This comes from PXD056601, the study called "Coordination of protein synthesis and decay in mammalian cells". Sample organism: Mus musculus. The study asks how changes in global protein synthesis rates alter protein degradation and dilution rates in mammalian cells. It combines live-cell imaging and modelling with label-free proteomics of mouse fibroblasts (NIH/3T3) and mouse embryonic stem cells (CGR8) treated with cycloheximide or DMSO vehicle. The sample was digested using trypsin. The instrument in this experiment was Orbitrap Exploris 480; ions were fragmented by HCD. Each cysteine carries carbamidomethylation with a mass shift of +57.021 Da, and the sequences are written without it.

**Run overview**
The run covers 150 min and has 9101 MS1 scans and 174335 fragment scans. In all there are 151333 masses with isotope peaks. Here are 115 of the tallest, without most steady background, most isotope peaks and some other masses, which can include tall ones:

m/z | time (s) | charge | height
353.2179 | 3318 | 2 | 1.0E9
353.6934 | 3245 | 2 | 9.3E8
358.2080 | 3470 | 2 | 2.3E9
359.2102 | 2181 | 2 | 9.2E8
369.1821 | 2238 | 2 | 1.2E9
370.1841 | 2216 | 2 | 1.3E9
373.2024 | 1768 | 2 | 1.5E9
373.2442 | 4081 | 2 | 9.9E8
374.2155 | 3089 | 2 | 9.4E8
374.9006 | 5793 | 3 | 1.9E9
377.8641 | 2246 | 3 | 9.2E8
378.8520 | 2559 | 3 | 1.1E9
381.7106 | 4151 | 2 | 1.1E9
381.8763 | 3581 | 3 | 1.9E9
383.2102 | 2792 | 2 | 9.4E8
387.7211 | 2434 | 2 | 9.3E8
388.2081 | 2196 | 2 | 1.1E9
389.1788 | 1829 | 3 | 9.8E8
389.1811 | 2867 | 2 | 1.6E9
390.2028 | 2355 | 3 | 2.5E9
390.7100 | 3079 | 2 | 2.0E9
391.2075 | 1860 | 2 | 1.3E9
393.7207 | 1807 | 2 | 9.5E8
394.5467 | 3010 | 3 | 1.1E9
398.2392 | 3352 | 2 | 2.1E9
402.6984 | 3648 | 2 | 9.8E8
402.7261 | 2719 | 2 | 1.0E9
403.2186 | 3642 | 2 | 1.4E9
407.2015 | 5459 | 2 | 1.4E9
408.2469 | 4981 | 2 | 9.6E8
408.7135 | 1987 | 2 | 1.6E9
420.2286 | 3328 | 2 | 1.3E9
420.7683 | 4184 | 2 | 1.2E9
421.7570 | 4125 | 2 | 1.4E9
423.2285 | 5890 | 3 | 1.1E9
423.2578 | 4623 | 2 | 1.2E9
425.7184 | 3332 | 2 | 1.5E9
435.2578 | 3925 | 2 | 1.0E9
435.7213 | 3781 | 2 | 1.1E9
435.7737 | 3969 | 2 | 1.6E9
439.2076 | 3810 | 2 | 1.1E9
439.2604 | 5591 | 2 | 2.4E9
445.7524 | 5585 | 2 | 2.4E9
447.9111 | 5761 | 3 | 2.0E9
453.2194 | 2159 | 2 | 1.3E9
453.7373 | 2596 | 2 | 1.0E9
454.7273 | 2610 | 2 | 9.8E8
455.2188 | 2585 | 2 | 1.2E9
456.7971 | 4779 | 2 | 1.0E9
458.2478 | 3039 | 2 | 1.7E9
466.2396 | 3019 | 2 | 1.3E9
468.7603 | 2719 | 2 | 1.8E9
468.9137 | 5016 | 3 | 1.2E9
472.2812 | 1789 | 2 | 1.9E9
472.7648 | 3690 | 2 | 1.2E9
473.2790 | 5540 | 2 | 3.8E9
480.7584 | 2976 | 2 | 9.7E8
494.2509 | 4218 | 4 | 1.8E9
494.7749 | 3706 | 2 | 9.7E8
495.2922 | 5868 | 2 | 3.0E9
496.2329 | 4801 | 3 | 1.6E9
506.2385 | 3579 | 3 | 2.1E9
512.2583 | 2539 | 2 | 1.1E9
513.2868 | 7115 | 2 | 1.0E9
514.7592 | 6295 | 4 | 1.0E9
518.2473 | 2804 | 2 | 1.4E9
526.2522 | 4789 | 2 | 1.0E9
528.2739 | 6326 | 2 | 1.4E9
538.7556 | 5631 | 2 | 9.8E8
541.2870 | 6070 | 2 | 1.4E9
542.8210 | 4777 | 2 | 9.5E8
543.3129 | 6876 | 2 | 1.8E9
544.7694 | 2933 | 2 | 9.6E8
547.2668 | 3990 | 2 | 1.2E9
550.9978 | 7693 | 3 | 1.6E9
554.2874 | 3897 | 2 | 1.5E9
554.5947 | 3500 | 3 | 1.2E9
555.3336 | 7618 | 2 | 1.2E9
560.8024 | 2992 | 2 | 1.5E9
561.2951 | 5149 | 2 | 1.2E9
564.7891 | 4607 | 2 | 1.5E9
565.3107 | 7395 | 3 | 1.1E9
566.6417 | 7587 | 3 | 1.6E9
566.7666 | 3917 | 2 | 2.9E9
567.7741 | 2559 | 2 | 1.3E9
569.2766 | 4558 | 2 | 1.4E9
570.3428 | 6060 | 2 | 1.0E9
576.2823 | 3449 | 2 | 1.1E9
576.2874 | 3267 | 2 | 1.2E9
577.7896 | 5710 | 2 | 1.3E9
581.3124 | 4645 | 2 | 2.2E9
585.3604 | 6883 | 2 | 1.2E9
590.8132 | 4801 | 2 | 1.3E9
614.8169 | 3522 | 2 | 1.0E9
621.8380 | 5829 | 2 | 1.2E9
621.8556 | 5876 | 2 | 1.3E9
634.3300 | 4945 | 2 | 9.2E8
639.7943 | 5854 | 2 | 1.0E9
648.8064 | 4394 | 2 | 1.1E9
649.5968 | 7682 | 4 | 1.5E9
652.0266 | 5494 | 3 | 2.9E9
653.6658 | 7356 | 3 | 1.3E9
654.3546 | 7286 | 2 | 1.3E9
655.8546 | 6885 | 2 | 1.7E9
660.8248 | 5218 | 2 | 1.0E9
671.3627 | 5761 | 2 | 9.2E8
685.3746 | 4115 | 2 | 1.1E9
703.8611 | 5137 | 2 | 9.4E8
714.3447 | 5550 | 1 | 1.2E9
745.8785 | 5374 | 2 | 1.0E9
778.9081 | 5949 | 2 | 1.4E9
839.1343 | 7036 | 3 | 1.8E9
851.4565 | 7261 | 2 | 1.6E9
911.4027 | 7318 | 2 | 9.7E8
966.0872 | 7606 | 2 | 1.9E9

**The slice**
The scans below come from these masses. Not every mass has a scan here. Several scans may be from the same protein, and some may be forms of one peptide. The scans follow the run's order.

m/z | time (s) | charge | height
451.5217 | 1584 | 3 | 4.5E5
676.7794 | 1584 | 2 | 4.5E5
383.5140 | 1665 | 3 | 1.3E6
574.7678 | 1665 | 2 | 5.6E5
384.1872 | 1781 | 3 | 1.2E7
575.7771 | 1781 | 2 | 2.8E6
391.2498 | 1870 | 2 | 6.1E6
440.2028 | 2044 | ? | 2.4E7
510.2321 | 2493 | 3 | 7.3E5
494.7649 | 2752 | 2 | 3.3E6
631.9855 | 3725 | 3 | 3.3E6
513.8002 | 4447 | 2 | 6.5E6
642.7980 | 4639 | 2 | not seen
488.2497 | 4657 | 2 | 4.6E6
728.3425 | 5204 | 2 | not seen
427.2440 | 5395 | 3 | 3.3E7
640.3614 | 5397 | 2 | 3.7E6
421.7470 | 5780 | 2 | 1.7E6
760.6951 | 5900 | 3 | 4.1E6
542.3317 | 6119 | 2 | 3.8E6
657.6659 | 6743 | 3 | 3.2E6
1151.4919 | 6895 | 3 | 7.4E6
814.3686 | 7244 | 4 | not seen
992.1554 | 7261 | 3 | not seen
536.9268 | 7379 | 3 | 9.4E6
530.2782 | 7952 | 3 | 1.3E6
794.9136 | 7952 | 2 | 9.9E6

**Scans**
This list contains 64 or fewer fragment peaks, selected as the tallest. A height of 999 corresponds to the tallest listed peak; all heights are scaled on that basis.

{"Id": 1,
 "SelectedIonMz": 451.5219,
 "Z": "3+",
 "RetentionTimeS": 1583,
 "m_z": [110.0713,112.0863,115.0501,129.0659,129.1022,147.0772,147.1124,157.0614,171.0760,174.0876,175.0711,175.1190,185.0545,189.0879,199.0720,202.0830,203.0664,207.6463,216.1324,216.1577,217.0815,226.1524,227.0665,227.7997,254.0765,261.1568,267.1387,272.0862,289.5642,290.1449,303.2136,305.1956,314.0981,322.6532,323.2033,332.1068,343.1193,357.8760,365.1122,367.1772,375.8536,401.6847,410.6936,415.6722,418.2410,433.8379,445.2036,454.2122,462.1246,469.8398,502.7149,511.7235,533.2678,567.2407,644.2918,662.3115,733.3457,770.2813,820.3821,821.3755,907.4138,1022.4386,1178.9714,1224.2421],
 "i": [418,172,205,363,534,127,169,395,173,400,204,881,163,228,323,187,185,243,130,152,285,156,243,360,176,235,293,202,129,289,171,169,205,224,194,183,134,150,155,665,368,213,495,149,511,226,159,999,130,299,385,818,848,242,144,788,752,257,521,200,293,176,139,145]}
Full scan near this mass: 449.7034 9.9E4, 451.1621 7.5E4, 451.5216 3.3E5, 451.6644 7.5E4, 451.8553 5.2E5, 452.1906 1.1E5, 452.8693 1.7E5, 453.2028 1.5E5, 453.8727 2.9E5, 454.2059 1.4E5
Likeliest peptide: NSEDSSAEDKDR - confident
Peaks accounted for: [(175.1190, "y1"), (290.1449, "y2"), (418.2410, "y3"), (533.2678, "y4"), (267.1387, "y4 2+"), (662.3115, "y5"), (733.3457, "y6"), (367.1772, "y6 2+"), (820.3821, "y7"), (410.6936, "y7 2+"), (907.4138, "y8"), (454.2122, "y8 2+"), (1022.4386, "y9"), (511.7235, "y9 2+"), (202.0830, "b2"), (322.6532, "y5-H2O 2+"), (401.6847, "y7-H2O 2+"), (445.2036, "y8-H2O 2+"), (502.7149, "y9-H2O 2+"), (567.2407, "y10-H2O 2+"), (185.0545, "b2-NH3"), (314.0981, "b3-NH3"), (174.0876, "a2"), (147.0772, "internal-SS-CO"), (157.0614, "internal-SS-H2O"), (175.0711, "internal-SS"), (189.0879, "internal-SE-CO"), (199.0720, "internal-SE-H2O"), (203.0664, "internal-DS"), (217.0815, "internal-SE"), (332.1068, "internal-SED"), (112.0863, "R-NH3 immonium")]

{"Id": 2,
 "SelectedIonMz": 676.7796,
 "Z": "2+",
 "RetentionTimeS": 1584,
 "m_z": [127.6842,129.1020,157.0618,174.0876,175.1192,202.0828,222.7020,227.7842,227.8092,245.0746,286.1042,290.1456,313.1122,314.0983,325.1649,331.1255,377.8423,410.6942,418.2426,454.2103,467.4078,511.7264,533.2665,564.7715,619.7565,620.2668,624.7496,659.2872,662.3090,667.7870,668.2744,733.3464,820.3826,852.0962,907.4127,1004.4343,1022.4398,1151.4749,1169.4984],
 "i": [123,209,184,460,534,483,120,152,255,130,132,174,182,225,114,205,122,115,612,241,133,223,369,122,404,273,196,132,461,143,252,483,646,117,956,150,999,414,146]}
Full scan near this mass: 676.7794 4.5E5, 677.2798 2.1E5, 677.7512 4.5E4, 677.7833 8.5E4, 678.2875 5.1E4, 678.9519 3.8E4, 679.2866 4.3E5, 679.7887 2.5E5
The same neutral mass as scan 1, in a different charge state and at about the same time. The peaks in common include scan 1's y5, y6, y7, y7 2+, y8, y8 2+, y9 and y9 2+.
Likeliest peptide: NSEDSSAEDKDR - confident
Peaks accounted for: [(175.1192, "y1"), (290.1456, "y2"), (418.2426, "y3"), (533.2665, "y4"), (662.3090, "y5"), (733.3464, "y6"), (820.3826, "y7"), (410.6942, "y7 2+"), (907.4127, "y8"), (454.2103, "y8 2+"), (1022.4398, "y9"), (511.7264, "y9 2+"), (1151.4749, "y10"), (619.7565, "y11 2+"), (202.0828, "b2"), (331.1255, "b3"), (1004.4343, "y9-H2O"), (313.1122, "b3-H2O"), (314.0983, "b3-NH3"), (174.0876, "a2"), (667.7870, "precursor-H2O 2+"), (668.2744, "precursor-NH3 2+")]

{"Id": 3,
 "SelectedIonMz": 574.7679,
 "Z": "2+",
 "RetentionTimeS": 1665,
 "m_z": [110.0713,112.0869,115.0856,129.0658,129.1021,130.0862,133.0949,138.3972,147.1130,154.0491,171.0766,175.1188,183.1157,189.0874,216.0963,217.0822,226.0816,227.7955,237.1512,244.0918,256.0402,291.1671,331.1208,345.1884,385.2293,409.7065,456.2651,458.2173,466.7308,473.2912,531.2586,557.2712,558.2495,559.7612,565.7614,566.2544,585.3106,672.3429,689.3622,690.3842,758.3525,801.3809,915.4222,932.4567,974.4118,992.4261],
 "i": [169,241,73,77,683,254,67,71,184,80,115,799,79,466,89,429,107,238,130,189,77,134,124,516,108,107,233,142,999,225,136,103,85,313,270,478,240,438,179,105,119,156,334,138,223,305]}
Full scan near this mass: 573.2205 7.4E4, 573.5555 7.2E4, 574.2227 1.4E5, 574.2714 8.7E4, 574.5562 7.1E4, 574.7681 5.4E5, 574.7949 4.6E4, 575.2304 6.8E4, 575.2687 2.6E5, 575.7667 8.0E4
Likeliest peptide: SENESEAARR - confident
Peaks accounted for: [(175.1188, "y1"), (473.2912, "y4"), (689.3622, "y6"), (345.1884, "y6 2+"), (409.7065, "y7 2+"), (932.4567, "y8"), (466.7308, "y8 2+"), (531.2586, "y9 2+"), (217.0822, "b2"), (331.1208, "b3"), (974.4118, "b9"), (385.2293, "y3-NH3"), (456.2651, "y4-NH3"), (585.3106, "y5-NH3"), (672.3429, "y6-NH3"), (801.3809, "y7-NH3"), (915.4222, "y8-NH3"), (458.2173, "y8-NH3 2+"), (189.0874, "a2"), (565.7614, "precursor-H2O 2+"), (566.2544, "precursor-NH3 2+"), (216.0963, "internal-EN-CO"), (226.0816, "internal-EN-H2O"), (244.0918, "internal-EN"), (112.0869, "R-NH3 immonium")]

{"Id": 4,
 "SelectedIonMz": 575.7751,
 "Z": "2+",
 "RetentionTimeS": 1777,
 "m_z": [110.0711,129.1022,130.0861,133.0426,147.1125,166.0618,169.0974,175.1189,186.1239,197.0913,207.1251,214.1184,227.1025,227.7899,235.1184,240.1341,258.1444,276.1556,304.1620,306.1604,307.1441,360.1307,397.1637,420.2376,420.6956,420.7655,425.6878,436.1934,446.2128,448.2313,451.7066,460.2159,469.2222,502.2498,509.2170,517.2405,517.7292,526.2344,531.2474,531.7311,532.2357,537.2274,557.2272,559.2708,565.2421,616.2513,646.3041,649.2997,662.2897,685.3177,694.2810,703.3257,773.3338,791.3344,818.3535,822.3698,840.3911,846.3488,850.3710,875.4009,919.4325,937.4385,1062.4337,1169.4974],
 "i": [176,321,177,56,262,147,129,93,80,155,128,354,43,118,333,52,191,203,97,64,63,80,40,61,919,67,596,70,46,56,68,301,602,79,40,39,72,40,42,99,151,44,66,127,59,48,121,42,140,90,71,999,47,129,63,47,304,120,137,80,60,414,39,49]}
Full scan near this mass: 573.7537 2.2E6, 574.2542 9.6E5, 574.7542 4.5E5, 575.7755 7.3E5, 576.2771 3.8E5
Likeliest peptide: VNPHGSGPEEK - confident
Peaks accounted for: [(147.1125, "y1"), (276.1556, "y2"), (502.2498, "y4"), (559.2708, "y5"), (646.3041, "y6"), (703.3257, "y7"), (840.3911, "y8"), (420.6956, "y8 2+"), (937.4385, "y9"), (469.2222, "y9 2+"), (214.1184, "b2"), (448.2313, "b4"), (649.2997, "b7"), (875.4009, "b9"), (129.1022, "y1-H2O"), (130.0861, "y1-NH3"), (258.1444, "y2-H2O"), (685.3177, "y7-H2O"), (822.3698, "y8-H2O"), (919.4325, "y9-H2O"), (460.2159, "y9-H2O 2+"), (517.2405, "y10-H2O 2+"), (517.7292, "y10-NH3 2+"), (197.0913, "b2-NH3"), (186.1239, "a2"), (420.2376, "a4"), (207.1251, "internal-PH-CO"), (227.1025, "internal-PE"), (235.1184, "internal-PH"), (436.1934, "internal-PHGSG"), (110.0711, "H immonium")]

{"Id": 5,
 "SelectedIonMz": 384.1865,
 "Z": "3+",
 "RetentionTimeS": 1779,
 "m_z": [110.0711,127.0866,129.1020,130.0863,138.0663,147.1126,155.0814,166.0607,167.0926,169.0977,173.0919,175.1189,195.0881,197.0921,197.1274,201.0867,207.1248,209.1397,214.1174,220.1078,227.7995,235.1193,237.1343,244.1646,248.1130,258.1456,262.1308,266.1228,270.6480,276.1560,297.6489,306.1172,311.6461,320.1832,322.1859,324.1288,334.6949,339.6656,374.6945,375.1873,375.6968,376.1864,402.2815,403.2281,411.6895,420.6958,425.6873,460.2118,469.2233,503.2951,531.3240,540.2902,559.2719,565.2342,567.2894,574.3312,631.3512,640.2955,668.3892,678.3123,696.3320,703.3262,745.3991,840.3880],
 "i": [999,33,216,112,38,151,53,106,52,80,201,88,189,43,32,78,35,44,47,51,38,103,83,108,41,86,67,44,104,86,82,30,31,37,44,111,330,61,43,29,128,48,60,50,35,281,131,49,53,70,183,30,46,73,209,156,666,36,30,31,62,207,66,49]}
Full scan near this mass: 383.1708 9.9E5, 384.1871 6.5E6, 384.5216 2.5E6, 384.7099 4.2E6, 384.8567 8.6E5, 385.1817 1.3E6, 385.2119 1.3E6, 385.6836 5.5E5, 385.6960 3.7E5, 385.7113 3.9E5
The same neutral mass as scan 4, in a different charge state and at about the same time. The peaks in common include that scan's b2, y1, y2, y5, y7, y8, y8 2+ and y9 2+.
Likeliest peptide: VNPHGSGPEEK - confident
Peaks accounted for: [(147.1126, "y1"), (276.1560, "y2"), (559.2719, "y5"), (703.3262, "y7"), (840.3880, "y8"), (420.6958, "y8 2+"), (469.2233, "y9 2+"), (214.1174, "b2"), (129.1020, "y1-H2O"), (130.0863, "y1-NH3"), (258.1456, "y2-H2O"), (411.6895, "y8-H2O 2+"), (460.2118, "y9-H2O 2+"), (197.0921, "b2-NH3"), (110.0711, "H immonium")]

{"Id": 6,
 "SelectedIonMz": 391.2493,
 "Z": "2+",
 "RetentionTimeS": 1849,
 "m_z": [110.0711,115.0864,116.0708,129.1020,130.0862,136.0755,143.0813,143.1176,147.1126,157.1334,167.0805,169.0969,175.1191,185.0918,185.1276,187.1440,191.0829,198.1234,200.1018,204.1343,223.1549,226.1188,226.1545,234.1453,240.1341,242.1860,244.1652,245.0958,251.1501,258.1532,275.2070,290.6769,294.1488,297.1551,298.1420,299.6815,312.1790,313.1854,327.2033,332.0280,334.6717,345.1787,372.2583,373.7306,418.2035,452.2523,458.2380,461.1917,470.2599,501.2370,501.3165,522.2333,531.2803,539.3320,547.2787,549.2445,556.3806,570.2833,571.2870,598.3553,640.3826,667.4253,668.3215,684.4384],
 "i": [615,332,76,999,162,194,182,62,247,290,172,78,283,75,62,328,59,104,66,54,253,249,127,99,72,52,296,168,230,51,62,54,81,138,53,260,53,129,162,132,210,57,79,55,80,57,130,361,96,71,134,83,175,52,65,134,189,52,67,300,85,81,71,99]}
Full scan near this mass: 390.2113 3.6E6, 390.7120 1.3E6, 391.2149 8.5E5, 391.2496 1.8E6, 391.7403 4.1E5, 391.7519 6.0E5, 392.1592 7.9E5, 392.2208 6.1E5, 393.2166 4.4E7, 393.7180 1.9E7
Likeliest peptide: PQAIKPK - fairly confident
Peaks accounted for: [(147.1126, "y1"), (244.1652, "y2"), (372.2583, "y3"), (556.3806, "y5"), (684.4384, "y6"), (226.1188, "b2"), (297.1551, "b3"), (129.1020, "y1-H2O"), (130.0862, "y1-NH3"), (226.1545, "y2-H2O"), (198.1234, "a2")]

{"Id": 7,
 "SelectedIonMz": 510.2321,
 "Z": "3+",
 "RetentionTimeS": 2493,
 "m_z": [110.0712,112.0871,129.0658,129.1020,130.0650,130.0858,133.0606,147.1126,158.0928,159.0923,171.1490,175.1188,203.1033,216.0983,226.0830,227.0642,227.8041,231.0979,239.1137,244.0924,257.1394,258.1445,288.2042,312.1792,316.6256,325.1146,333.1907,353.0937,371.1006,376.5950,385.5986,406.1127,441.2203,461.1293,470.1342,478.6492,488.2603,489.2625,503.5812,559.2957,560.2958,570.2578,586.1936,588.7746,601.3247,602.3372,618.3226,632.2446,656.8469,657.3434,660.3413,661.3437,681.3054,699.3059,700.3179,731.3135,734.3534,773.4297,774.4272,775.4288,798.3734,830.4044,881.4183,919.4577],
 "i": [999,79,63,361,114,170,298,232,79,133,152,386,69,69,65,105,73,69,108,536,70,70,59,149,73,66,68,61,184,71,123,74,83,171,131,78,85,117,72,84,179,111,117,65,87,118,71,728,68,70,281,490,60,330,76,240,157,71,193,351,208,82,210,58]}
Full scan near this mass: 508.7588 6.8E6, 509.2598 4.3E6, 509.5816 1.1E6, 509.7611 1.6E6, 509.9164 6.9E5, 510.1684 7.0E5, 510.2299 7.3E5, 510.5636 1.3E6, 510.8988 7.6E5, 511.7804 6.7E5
Likeliest peptide: MRDNDVVEEEHR - confident
Peaks accounted for: [(175.1188, "y1"), (312.1792, "y2"), (441.2203, "y3"), (570.2578, "y4"), (699.3059, "y5"), (798.3734, "y6"), (632.2446, "b5"), (316.6256, "b5 2+"), (731.3135, "b6"), (158.0928, "y1-NH3"), (110.0712, "H immonium"), (112.0871, "R-NH3 immonium")]
Apparently also in the isolation window: DQITAGNAAR (2+), giving b2 244.0924, y5 488.2603, y6 559.2957, y7 660.3413, y8 773.4297

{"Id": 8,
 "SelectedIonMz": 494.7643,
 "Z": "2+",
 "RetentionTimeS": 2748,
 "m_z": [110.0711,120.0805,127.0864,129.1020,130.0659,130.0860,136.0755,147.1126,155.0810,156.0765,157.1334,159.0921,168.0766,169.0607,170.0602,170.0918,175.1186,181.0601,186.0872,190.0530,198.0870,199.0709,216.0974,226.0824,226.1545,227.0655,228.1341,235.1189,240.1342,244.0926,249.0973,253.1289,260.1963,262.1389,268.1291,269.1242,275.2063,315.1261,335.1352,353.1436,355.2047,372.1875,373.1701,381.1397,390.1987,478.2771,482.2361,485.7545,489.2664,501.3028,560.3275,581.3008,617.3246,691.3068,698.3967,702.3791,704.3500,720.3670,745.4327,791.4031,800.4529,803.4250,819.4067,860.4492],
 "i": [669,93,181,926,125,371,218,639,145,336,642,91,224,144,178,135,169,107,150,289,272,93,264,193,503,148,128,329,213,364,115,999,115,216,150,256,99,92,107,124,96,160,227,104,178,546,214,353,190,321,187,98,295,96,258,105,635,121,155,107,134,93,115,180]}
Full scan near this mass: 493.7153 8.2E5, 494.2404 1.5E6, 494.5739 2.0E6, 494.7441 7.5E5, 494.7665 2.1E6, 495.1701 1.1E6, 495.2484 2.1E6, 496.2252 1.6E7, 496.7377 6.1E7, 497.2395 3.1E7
Likeliest peptide: QDGPLPKPH - confident
Peaks accounted for: [(156.0765, "y1"), (253.1289, "y2"), (478.2771, "y4"), (745.4327, "y7"), (244.0926, "b2"), (235.1189, "y2-H2O"), (226.0824, "b2-H2O"), (227.0655, "b2-NH3"), (381.1397, "b4-NH3"), (216.0974, "a2"), (485.7545, "precursor-H2O 2+"), (110.0711, "H immonium")]

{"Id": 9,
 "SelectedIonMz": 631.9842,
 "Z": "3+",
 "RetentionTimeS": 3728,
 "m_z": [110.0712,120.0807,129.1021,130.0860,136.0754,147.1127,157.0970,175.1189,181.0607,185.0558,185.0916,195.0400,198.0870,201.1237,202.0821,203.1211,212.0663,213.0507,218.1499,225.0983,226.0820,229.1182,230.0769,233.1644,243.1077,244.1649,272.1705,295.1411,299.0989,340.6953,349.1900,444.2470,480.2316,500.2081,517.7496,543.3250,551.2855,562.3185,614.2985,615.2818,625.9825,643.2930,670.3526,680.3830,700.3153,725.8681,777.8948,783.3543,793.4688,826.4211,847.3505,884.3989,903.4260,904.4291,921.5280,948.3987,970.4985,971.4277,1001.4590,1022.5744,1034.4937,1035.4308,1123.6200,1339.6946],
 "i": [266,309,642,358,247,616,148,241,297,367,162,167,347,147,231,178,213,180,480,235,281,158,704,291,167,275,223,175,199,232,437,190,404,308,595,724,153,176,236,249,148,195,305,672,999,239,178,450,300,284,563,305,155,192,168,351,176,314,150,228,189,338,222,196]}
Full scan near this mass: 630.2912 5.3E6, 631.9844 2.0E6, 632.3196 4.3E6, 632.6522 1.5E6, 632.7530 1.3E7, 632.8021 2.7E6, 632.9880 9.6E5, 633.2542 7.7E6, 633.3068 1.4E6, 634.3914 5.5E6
Likeliest peptide: QNPSQSETTQLHGTLPR - fairly confident; or QNPSQSETTQLHGTIPR - doubtful
Leucine and isoleucine cannot be told apart here.
Peaks accounted for (top candidate): [(175.1189, "y1"), (272.1705, "y2"), (543.3250, "y5"), (680.3830, "y6"), (340.6953, "y6 2+"), (793.4688, "y7"), (921.5280, "y8"), (1022.5744, "y9"), (1123.6200, "y10"), (562.3185, "y10 2+"), (1339.6946, "y12"), (670.3526, "y12 2+"), (777.8948, "y14 2+"), (826.4211, "y15 2+"), (551.2855, "y15 3+"), (243.1077, "b2"), (725.8681, "y13-NH3 2+"), (225.0983, "b2-H2O"), (226.0820, "b2-NH3"), (625.9825, "precursor-H2O 3+"), (444.2470, "internal-TTQL"), (110.0712, "H immonium")]

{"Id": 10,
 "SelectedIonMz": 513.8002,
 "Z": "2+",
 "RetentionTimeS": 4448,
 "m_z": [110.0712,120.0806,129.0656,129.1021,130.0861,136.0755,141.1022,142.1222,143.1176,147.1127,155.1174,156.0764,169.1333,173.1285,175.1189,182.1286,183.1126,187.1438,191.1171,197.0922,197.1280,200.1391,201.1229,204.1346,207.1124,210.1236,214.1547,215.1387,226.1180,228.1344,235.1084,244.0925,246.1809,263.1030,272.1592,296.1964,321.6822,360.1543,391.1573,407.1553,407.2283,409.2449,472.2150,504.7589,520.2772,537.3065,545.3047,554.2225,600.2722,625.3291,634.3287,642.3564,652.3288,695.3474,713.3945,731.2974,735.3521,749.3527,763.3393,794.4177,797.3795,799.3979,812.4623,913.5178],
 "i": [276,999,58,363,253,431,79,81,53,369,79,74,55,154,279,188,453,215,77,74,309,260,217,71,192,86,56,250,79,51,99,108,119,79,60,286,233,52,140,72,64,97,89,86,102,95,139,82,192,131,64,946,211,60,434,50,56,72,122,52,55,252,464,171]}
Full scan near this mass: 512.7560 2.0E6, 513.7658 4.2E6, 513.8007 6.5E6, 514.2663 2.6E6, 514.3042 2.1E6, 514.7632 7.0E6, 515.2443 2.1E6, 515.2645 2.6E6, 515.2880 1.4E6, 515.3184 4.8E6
Likeliest peptide: ITVAPGALER - confident
Peaks accounted for: [(175.1189, "y1"), (545.3047, "y5"), (642.3564, "y6"), (321.6822, "y6 2+"), (713.3945, "y7"), (812.4623, "y8"), (913.5178, "y9"), (215.1387, "b2"), (625.3291, "y6-NH3"), (197.1280, "b2-H2O"), (296.1964, "b3-H2O"), (187.1438, "a2"), (226.1180, "internal-APG"), (272.1592, "internal-TVA")]

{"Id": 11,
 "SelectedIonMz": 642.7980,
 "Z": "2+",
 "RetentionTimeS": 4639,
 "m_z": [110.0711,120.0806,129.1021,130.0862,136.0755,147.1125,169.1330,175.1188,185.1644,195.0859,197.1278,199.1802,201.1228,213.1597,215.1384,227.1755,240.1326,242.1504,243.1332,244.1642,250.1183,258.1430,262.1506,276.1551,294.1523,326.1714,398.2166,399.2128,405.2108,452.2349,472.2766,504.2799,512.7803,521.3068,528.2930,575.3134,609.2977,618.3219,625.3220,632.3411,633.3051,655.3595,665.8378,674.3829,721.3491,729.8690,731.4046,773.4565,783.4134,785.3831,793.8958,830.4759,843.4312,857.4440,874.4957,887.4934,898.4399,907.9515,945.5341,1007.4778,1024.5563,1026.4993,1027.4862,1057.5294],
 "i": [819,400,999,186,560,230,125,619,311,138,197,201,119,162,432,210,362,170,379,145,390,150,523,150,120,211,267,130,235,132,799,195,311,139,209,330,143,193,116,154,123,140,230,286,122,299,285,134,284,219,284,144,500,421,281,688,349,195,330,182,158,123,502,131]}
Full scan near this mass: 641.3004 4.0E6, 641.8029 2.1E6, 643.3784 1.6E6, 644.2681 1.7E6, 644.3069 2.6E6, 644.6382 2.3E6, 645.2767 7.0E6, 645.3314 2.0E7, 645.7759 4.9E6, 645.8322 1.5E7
Likeliest peptide: NYGENADFGLGK - leaning
Peaks accounted for: [(147.1125, "y1"), (521.3068, "y5"), (1007.4778, "y10"), (129.1021, "y1-H2O"), (130.0862, "y1-NH3"), (504.2799, "y5-NH3"), (618.3219, "y6-H2O"), (250.1183, "a2"), (120.0806, "F immonium"), (136.0755, "Y immonium")]
Apparently also in the isolation window: VLQATVVAVGSGGK (2+), giving b2 213.1597, y5 405.2108, y7 575.3134, y8 674.3829, y9 773.4565, y10 874.4957, y11 945.5341

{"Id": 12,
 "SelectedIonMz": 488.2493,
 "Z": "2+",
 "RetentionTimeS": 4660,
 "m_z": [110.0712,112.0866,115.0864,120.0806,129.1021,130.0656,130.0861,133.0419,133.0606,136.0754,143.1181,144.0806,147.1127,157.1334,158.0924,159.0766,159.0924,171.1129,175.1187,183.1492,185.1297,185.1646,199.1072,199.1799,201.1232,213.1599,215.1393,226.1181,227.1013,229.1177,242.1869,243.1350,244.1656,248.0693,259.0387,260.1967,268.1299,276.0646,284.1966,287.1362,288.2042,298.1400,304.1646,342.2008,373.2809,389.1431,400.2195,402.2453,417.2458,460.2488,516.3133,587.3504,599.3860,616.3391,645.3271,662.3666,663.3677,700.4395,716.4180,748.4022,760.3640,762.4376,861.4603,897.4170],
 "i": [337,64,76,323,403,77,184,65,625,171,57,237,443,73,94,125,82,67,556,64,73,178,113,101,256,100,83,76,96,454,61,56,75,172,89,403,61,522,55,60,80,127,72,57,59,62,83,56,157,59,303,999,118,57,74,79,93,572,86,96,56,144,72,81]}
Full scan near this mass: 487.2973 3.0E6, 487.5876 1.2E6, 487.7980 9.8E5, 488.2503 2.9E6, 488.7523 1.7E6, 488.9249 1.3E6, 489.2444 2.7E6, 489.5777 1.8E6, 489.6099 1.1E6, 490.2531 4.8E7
Likeliest peptide: DCIAVLER - confident
Peaks accounted for: [(175.1187, "y1"), (304.1646, "y2"), (417.2458, "y3"), (516.3133, "y4"), (587.3504, "y5"), (700.4395, "y6"), (276.0646, "b2"), (158.0924, "y1-NH3"), (287.1362, "y2-NH3"), (400.2195, "y3-NH3"), (248.0693, "a2"), (284.1966, "internal-IAV"), (342.2008, "internal-VLE"), (112.0866, "R-NH3 immonium"), (133.0419, "C(cam) immonium")]

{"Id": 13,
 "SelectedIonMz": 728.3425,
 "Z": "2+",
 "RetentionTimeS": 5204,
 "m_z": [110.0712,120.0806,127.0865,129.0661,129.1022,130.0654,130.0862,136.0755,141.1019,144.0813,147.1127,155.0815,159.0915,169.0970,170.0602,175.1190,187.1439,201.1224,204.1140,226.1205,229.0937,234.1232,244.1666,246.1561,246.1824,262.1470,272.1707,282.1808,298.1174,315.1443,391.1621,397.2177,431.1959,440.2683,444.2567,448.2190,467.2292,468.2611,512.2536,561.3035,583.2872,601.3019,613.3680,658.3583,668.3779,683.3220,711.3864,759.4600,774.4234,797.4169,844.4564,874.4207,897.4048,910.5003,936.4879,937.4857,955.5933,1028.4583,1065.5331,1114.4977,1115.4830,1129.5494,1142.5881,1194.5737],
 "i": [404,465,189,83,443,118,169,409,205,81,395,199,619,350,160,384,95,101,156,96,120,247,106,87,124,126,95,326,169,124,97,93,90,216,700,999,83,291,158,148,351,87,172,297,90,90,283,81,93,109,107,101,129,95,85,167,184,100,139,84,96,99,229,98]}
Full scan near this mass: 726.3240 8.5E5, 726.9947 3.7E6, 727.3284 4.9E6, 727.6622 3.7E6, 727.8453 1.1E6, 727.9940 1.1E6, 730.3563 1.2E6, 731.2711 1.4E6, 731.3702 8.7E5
Likeliest peptide: NFEQ[Deamidated]YTLDPATR - confident
Peaks accounted for: [(175.1190, "y1"), (444.2567, "y4"), (936.4879, "y8"), (1065.5331, "y9"), (1194.5737, "y10"), (391.1621, "b3"), (897.4048, "b7"), (234.1232, "a2"), (120.0806, "F immonium"), (136.0755, "Y immonium")]

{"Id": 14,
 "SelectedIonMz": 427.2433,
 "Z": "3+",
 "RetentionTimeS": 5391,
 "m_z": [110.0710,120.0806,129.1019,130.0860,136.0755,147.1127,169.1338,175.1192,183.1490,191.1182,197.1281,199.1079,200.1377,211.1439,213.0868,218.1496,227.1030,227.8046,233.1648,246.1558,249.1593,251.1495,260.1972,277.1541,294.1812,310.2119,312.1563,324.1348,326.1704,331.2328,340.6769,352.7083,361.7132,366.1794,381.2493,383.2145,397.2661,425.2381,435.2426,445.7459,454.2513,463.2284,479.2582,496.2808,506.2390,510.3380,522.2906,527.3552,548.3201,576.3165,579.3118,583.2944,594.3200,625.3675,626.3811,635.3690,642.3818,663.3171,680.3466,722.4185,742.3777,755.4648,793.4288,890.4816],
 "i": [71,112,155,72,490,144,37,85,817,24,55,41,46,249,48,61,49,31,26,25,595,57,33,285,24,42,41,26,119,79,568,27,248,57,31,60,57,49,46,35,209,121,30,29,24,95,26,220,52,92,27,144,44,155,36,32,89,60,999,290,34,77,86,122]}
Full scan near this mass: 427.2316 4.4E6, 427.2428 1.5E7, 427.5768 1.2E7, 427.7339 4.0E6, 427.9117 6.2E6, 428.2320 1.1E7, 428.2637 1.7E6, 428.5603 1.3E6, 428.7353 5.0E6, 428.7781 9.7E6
Likeliest peptide: IYIPLPEAHAR - confident
Peaks accounted for: [(175.1192, "y1"), (246.1558, "y2"), (383.2145, "y3"), (454.2513, "y4"), (583.2944, "y5"), (680.3466, "y6"), (340.6769, "y6 2+"), (793.4288, "y7"), (890.4816, "y8"), (445.7459, "y8 2+"), (277.1541, "b2"), (663.3171, "y6-NH3"), (249.1593, "a2"), (183.1490, "internal-IP-CO"), (199.1079, "internal-PE-CO"), (211.1439, "internal-IP"), (227.1030, "internal-PE"), (506.2390, "internal-PEAHA"), (110.0710, "H immonium"), (136.0755, "Y immonium")]

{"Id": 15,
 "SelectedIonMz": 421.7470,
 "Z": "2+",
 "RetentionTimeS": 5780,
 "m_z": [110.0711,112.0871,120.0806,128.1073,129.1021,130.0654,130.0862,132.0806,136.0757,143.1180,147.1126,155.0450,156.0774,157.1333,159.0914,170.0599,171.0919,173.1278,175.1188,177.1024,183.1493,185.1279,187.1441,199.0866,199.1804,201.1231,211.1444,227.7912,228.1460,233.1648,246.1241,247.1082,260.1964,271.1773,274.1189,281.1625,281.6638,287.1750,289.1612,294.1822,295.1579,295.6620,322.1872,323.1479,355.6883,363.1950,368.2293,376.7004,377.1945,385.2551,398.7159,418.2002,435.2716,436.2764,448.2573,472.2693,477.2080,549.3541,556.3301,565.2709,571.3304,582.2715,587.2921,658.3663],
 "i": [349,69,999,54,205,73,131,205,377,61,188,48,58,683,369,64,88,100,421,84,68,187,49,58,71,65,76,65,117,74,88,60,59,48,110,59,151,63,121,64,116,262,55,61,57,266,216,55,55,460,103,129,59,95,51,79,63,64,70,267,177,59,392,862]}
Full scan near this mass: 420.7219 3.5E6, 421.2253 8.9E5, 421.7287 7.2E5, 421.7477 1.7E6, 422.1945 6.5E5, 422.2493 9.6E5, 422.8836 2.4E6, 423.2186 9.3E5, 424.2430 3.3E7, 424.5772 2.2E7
Likeliest peptide: ALSWPLR - fairly confident
Peaks accounted for: [(175.1188, "y1"), (385.2551, "y3"), (571.3304, "y4"), (658.3663, "y5"), (185.1279, "b2"), (271.1773, "y2-NH3"), (368.2293, "y3-NH3"), (157.1333, "a2"), (112.0871, "R-NH3 immonium"), (159.0914, "W immonium")]
Apparently also in the isolation window: RAPFDLFENR (3+), giving b2 228.1460, y2 289.1612, y3 418.2002, b4 472.2693, y4 565.2709, b5 587.2921

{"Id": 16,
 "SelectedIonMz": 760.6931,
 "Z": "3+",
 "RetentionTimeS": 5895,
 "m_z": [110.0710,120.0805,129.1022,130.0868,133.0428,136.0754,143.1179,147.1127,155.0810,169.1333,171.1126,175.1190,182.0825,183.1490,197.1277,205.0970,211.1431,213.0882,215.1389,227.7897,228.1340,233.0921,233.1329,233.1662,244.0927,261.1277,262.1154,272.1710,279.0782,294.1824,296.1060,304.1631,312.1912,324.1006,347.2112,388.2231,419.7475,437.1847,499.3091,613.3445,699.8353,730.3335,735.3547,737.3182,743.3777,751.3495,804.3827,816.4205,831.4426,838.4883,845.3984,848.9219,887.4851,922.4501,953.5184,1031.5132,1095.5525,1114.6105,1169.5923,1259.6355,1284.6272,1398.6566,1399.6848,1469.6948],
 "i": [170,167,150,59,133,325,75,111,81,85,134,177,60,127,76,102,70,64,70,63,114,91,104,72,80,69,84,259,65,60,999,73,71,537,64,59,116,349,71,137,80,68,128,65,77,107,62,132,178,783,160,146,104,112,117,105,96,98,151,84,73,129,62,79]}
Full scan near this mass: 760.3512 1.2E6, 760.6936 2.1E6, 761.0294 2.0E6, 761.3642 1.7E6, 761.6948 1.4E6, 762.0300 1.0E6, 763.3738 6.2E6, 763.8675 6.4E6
Likeliest peptide: CYLFGGLANDSEDPKNNIPR - confident
Peaks accounted for: [(175.1190, "y1"), (272.1710, "y2"), (613.3445, "y5"), (838.4883, "y7"), (419.7475, "y7 2+"), (953.5184, "y8"), (1169.5923, "y10"), (1284.6272, "y11"), (1398.6566, "y12"), (699.8353, "y12 2+"), (1469.6948, "y13"), (735.3547, "y13 2+"), (848.9219, "y16 2+"), (922.4501, "y17 2+"), (324.1006, "b2"), (437.1847, "b3"), (133.0428, "a1"), (296.1060, "a2"), (143.1179, "internal-GL-CO"), (171.1126, "internal-GL"), (183.1490, "internal-IP-CO"), (205.0970, "internal-FG"), (211.1431, "internal-IP"), (213.0882, "internal-DP"), (228.1340, "internal-NI"), (120.0805, "F immonium"), (136.0754, "Y immonium")]

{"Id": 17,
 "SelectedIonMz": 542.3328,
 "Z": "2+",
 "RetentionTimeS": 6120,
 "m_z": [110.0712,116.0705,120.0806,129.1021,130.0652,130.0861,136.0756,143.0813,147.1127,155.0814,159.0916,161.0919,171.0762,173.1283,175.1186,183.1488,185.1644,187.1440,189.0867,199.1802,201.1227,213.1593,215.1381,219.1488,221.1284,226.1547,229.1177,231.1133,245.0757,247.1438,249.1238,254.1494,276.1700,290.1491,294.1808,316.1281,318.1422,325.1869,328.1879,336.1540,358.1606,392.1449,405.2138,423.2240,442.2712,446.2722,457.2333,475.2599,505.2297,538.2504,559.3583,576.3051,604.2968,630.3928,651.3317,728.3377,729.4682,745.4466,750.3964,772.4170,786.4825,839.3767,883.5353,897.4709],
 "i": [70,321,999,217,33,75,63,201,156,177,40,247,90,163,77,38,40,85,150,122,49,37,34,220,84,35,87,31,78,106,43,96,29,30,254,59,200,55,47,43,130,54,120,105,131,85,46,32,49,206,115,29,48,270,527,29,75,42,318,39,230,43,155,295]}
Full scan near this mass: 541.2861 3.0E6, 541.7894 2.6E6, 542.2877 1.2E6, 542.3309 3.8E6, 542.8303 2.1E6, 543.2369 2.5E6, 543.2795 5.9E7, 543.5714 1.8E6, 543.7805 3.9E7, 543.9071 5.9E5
Likeliest peptide: SLPGVALTLGR - confident
Peaks accounted for: [(175.1186, "y1"), (446.2722, "y4"), (559.3583, "y5"), (630.3928, "y6"), (729.4682, "y7"), (786.4825, "y8"), (883.5353, "y9"), (442.2712, "y9 2+"), (201.1227, "b2"), (173.1283, "a2")]

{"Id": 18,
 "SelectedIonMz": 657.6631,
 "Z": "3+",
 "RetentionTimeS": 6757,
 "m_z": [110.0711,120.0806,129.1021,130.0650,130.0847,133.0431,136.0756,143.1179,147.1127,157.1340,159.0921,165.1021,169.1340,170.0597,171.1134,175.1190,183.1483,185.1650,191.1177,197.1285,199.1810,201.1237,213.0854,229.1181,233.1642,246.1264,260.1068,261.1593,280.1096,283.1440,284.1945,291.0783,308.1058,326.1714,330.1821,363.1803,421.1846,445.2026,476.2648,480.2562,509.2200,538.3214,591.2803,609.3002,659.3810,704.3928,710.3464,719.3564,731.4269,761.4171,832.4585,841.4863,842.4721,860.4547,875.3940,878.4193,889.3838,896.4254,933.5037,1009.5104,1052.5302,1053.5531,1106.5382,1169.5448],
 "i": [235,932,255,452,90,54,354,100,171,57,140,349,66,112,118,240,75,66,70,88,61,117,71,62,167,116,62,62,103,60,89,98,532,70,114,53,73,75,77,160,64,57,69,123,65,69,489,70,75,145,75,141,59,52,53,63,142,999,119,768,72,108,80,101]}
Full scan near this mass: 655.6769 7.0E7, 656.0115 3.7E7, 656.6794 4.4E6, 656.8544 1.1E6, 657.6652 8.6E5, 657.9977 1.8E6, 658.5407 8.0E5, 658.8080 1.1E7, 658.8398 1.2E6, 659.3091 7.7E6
Likeliest peptide: VCPVLIDLTAPDSNDDVK - tentative
Peaks accounted for: [(147.1127, "y1"), (889.3838, "y8"), (445.2026, "y8 2+"), (260.1068, "b2"), (129.1021, "y1-H2O"), (130.0847, "y1-NH3"), (133.0431, "C(cam) immonium")]

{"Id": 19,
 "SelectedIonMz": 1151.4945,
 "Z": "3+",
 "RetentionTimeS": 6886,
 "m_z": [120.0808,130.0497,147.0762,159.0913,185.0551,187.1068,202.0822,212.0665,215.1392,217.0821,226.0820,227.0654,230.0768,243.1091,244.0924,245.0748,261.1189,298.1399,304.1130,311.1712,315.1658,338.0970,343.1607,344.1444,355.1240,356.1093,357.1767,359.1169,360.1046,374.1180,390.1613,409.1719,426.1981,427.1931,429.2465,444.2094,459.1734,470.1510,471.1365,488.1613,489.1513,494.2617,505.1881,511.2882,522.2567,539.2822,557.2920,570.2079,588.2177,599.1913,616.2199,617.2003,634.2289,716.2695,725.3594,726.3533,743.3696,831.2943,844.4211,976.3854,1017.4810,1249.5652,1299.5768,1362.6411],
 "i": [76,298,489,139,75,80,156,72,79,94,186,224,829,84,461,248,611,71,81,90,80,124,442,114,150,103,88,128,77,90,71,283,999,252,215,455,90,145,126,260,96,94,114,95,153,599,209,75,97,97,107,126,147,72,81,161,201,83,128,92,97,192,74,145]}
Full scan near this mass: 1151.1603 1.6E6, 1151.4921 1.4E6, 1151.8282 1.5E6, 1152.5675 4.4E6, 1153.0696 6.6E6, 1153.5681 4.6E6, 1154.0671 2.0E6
Likeliest peptide: not identified

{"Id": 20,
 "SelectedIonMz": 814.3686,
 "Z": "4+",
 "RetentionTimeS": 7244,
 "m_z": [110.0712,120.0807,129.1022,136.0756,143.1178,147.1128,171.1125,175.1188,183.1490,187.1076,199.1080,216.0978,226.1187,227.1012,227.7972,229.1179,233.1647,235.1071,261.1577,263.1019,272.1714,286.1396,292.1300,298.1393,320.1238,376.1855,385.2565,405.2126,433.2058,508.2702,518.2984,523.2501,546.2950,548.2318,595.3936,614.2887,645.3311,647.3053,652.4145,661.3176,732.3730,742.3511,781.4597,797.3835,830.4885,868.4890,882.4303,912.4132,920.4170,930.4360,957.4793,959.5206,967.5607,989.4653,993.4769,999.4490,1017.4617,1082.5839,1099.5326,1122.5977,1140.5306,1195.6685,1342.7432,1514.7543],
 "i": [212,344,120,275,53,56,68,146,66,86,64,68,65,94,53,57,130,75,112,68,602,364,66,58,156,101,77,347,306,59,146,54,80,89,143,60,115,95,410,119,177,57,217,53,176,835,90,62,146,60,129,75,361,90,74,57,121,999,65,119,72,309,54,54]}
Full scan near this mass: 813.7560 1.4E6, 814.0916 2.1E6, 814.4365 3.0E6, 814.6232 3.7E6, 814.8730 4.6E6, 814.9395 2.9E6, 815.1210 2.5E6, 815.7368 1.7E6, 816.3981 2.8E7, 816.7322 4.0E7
Likeliest peptide: SASRPDAGTSSPEATPLDQDMFNSFHFWR - fairly confident
Peaks accounted for: [(175.1188, "y1"), (508.2702, "y3"), (645.3311, "y4"), (993.4769, "y7"), (1140.5306, "y8"), (920.4170, "y14 2+"), (614.2887, "b6"), (742.3511, "b8"), (930.4360, "b10"), (1017.4617, "b11"), (912.4132, "b10-H2O"), (999.4490, "b11-H2O"), (989.4653, "a11"), (110.0712, "H immonium"), (120.0807, "F immonium")]
Apparently also in the isolation window: IGDFIDVSEGPLIPR (2+), giving b2 171.1125, y2 272.1714, b3 286.1396, y3 385.2565, b5 546.2950, y5 595.3936, y6 652.4145, b6 661.3176, y7 781.4597, y8 868.4890, y9 967.5607, y10 1082.5839, y11 1195.6685, y12 1342.7432

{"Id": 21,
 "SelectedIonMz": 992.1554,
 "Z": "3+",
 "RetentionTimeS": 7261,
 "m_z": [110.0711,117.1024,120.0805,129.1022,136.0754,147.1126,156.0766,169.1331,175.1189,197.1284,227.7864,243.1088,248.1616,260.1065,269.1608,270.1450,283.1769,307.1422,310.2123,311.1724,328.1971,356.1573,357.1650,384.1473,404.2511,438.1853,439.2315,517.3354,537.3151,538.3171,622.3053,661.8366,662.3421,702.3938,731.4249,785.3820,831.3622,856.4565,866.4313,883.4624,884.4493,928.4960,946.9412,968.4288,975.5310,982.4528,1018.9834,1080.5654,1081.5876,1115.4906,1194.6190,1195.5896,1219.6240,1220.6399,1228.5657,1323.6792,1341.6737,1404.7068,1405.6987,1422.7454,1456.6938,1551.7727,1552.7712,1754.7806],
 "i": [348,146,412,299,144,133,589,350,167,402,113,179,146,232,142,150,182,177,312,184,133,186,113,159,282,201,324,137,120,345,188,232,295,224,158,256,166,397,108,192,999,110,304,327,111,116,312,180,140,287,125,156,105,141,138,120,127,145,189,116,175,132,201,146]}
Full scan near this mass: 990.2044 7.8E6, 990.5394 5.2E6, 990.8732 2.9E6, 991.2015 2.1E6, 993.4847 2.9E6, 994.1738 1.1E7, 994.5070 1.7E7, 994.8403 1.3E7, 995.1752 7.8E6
Likeliest peptide: VCPVLIDLTAPDSNDDVKTEAVAIMCK - fairly confident
Peaks accounted for: [(147.1126, "y1"), (307.1422, "y2"), (438.1853, "y3"), (622.3053, "y5"), (946.9412, "y17 2+"), (982.4528, "y18 2+"), (260.1065, "b2"), (357.1650, "b3"), (129.1022, "y1-H2O"), (1018.9834, "b19-NH3 2+")]

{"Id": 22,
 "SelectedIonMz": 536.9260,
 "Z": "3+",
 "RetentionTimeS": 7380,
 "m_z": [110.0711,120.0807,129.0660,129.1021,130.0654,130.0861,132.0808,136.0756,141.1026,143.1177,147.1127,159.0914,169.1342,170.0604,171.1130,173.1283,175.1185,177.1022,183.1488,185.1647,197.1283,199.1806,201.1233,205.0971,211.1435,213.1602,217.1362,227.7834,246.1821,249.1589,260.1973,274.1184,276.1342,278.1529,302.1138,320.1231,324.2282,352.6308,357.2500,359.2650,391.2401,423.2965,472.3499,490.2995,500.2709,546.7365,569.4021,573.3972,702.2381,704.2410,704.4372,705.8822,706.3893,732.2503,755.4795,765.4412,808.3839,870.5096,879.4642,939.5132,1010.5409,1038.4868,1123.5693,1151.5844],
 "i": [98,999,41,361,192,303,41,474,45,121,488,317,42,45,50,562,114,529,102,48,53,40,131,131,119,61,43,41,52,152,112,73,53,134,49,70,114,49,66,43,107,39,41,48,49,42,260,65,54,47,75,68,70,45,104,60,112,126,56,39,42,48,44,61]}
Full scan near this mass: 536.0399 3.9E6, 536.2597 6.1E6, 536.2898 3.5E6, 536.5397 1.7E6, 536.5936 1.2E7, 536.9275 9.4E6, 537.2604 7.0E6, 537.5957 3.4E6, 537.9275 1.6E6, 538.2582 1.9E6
Likeliest peptide: none found

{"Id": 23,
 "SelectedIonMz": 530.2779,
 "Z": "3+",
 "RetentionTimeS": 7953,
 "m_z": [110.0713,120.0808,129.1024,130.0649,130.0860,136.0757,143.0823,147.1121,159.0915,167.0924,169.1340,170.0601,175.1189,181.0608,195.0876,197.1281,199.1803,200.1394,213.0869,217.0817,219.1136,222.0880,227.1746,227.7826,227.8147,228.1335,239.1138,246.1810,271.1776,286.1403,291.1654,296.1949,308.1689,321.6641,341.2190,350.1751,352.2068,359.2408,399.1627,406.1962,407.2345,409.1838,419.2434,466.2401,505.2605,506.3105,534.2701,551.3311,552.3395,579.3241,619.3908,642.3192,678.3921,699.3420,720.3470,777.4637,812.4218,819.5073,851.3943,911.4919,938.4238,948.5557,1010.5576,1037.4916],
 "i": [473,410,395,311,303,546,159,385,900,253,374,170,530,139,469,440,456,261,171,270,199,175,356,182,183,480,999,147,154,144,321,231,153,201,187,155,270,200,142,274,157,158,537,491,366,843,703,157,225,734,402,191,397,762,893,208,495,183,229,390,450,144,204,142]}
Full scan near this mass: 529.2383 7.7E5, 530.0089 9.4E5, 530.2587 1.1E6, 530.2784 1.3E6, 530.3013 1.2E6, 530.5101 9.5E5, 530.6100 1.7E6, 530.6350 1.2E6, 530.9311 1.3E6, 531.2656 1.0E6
Likeliest peptide: LLEPVVSMWDMLR - confident
Peaks accounted for: [(175.1189, "y1"), (419.2434, "y3"), (534.2701, "y4"), (720.3470, "y5"), (851.3943, "y6"), (938.4238, "y7"), (1037.4916, "y8"), (227.1746, "b2"), (552.3395, "b5"), (271.1776, "y2-NH3"), (199.1803, "a2"), (296.1949, "internal-PVV"), (159.0915, "W immonium")]
Apparently also in the isolation window: DEPDWESLIFLAR (3+), giving y3 359.2408, y4 506.3105, y5 619.3908, y7 819.5073, y8 948.5557

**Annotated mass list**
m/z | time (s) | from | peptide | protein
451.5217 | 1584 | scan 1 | NSEDSSAEDKDR | a variant or close relative of Ppp4r1
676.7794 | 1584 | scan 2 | NSEDSSAEDKDR | a variant or close relative of Ppp4r1
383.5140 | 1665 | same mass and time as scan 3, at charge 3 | SENESEAARR | Vps4b
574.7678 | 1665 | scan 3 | SENESEAARR | Vps4b
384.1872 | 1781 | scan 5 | VNPHGSGPEEK | Gpc1
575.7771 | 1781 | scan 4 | VNPHGSGPEEK | Gpc1
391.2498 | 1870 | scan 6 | PQAIKPK | -
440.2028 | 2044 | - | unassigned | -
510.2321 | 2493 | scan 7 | MRDNDVVEEEHR | Ppp4r1
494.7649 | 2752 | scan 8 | QDGPLPKPH | Vapa
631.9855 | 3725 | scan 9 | QNPSQSETTQLHGTLPR | Arhgap17
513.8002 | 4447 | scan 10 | ITVAPGALER | Hcfc1
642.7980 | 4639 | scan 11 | NYGENADFGLGK (uncertain) | Mical2 (or a close relative), if the peptide is right
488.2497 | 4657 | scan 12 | DCIAVLER | Ppp4r1
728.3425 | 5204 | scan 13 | NFEQ[Deamidated]YTLDPATR | Mical2 (or a close relative)
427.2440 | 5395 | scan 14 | IYIPLPEAHAR | Vps4b
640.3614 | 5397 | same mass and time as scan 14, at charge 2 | IYIPLPEAHAR | Vps4b
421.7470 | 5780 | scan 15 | ALSWPLR | Mical2
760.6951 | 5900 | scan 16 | CYLFGGLANDSEDPKNNIPR | Hcfc1
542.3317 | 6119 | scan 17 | SLPGVALTLGR | Ppp4r1
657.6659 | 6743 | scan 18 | VCPVLIDLTAPDSNDDVK (uncertain) | Ppp4r1, if the peptide is right
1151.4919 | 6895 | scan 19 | unassigned | -
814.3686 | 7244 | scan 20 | SASRPDAGTSSPEATPLDQDMFNSFHFWR | Ppp4r1
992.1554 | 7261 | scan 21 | VCPVLIDLTAPDSNDDVKTEAVAIMCK | Ppp4r1
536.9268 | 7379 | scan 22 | unassigned | -
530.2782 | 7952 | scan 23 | LLEPVVSMWDMLR | Vps4b
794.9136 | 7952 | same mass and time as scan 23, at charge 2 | LLEPVVSMWDMLR | Vps4b

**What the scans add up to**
- Scans 1, 2, 7, 12, 17, 20 and 21: 6 peptides of Serine/threonine-protein phosphatase 4 regulatory subunit 1 (Ppp4r1, Q8K2V1) or of its close relatives. Scan 18 may belong here too.
- Scans 3, 14 and 23: 3 peptides of Vacuolar protein sorting-associated protein 4B (Vps4b, P46467). These scans cover residues 244-253, 296-306 and 404-416 of its 444 residues.
- Scans 10 and 16: 2 peptides of Host cell factor 1 (Hcfc1, Q61191). These scans cover residues 149-168 and 1147-1156 of its 2045 residues.
- Scans 13 and 15: 2 peptides of Isoform 1 of [F-actin]-monooxygenase MICAL2 (Mical2, Q8BML1-1). These scans cover residues 459-470 and 872-878 of its 960 residues. 1 of the peptides could also come from a close relative. Scan 11 may belong here too.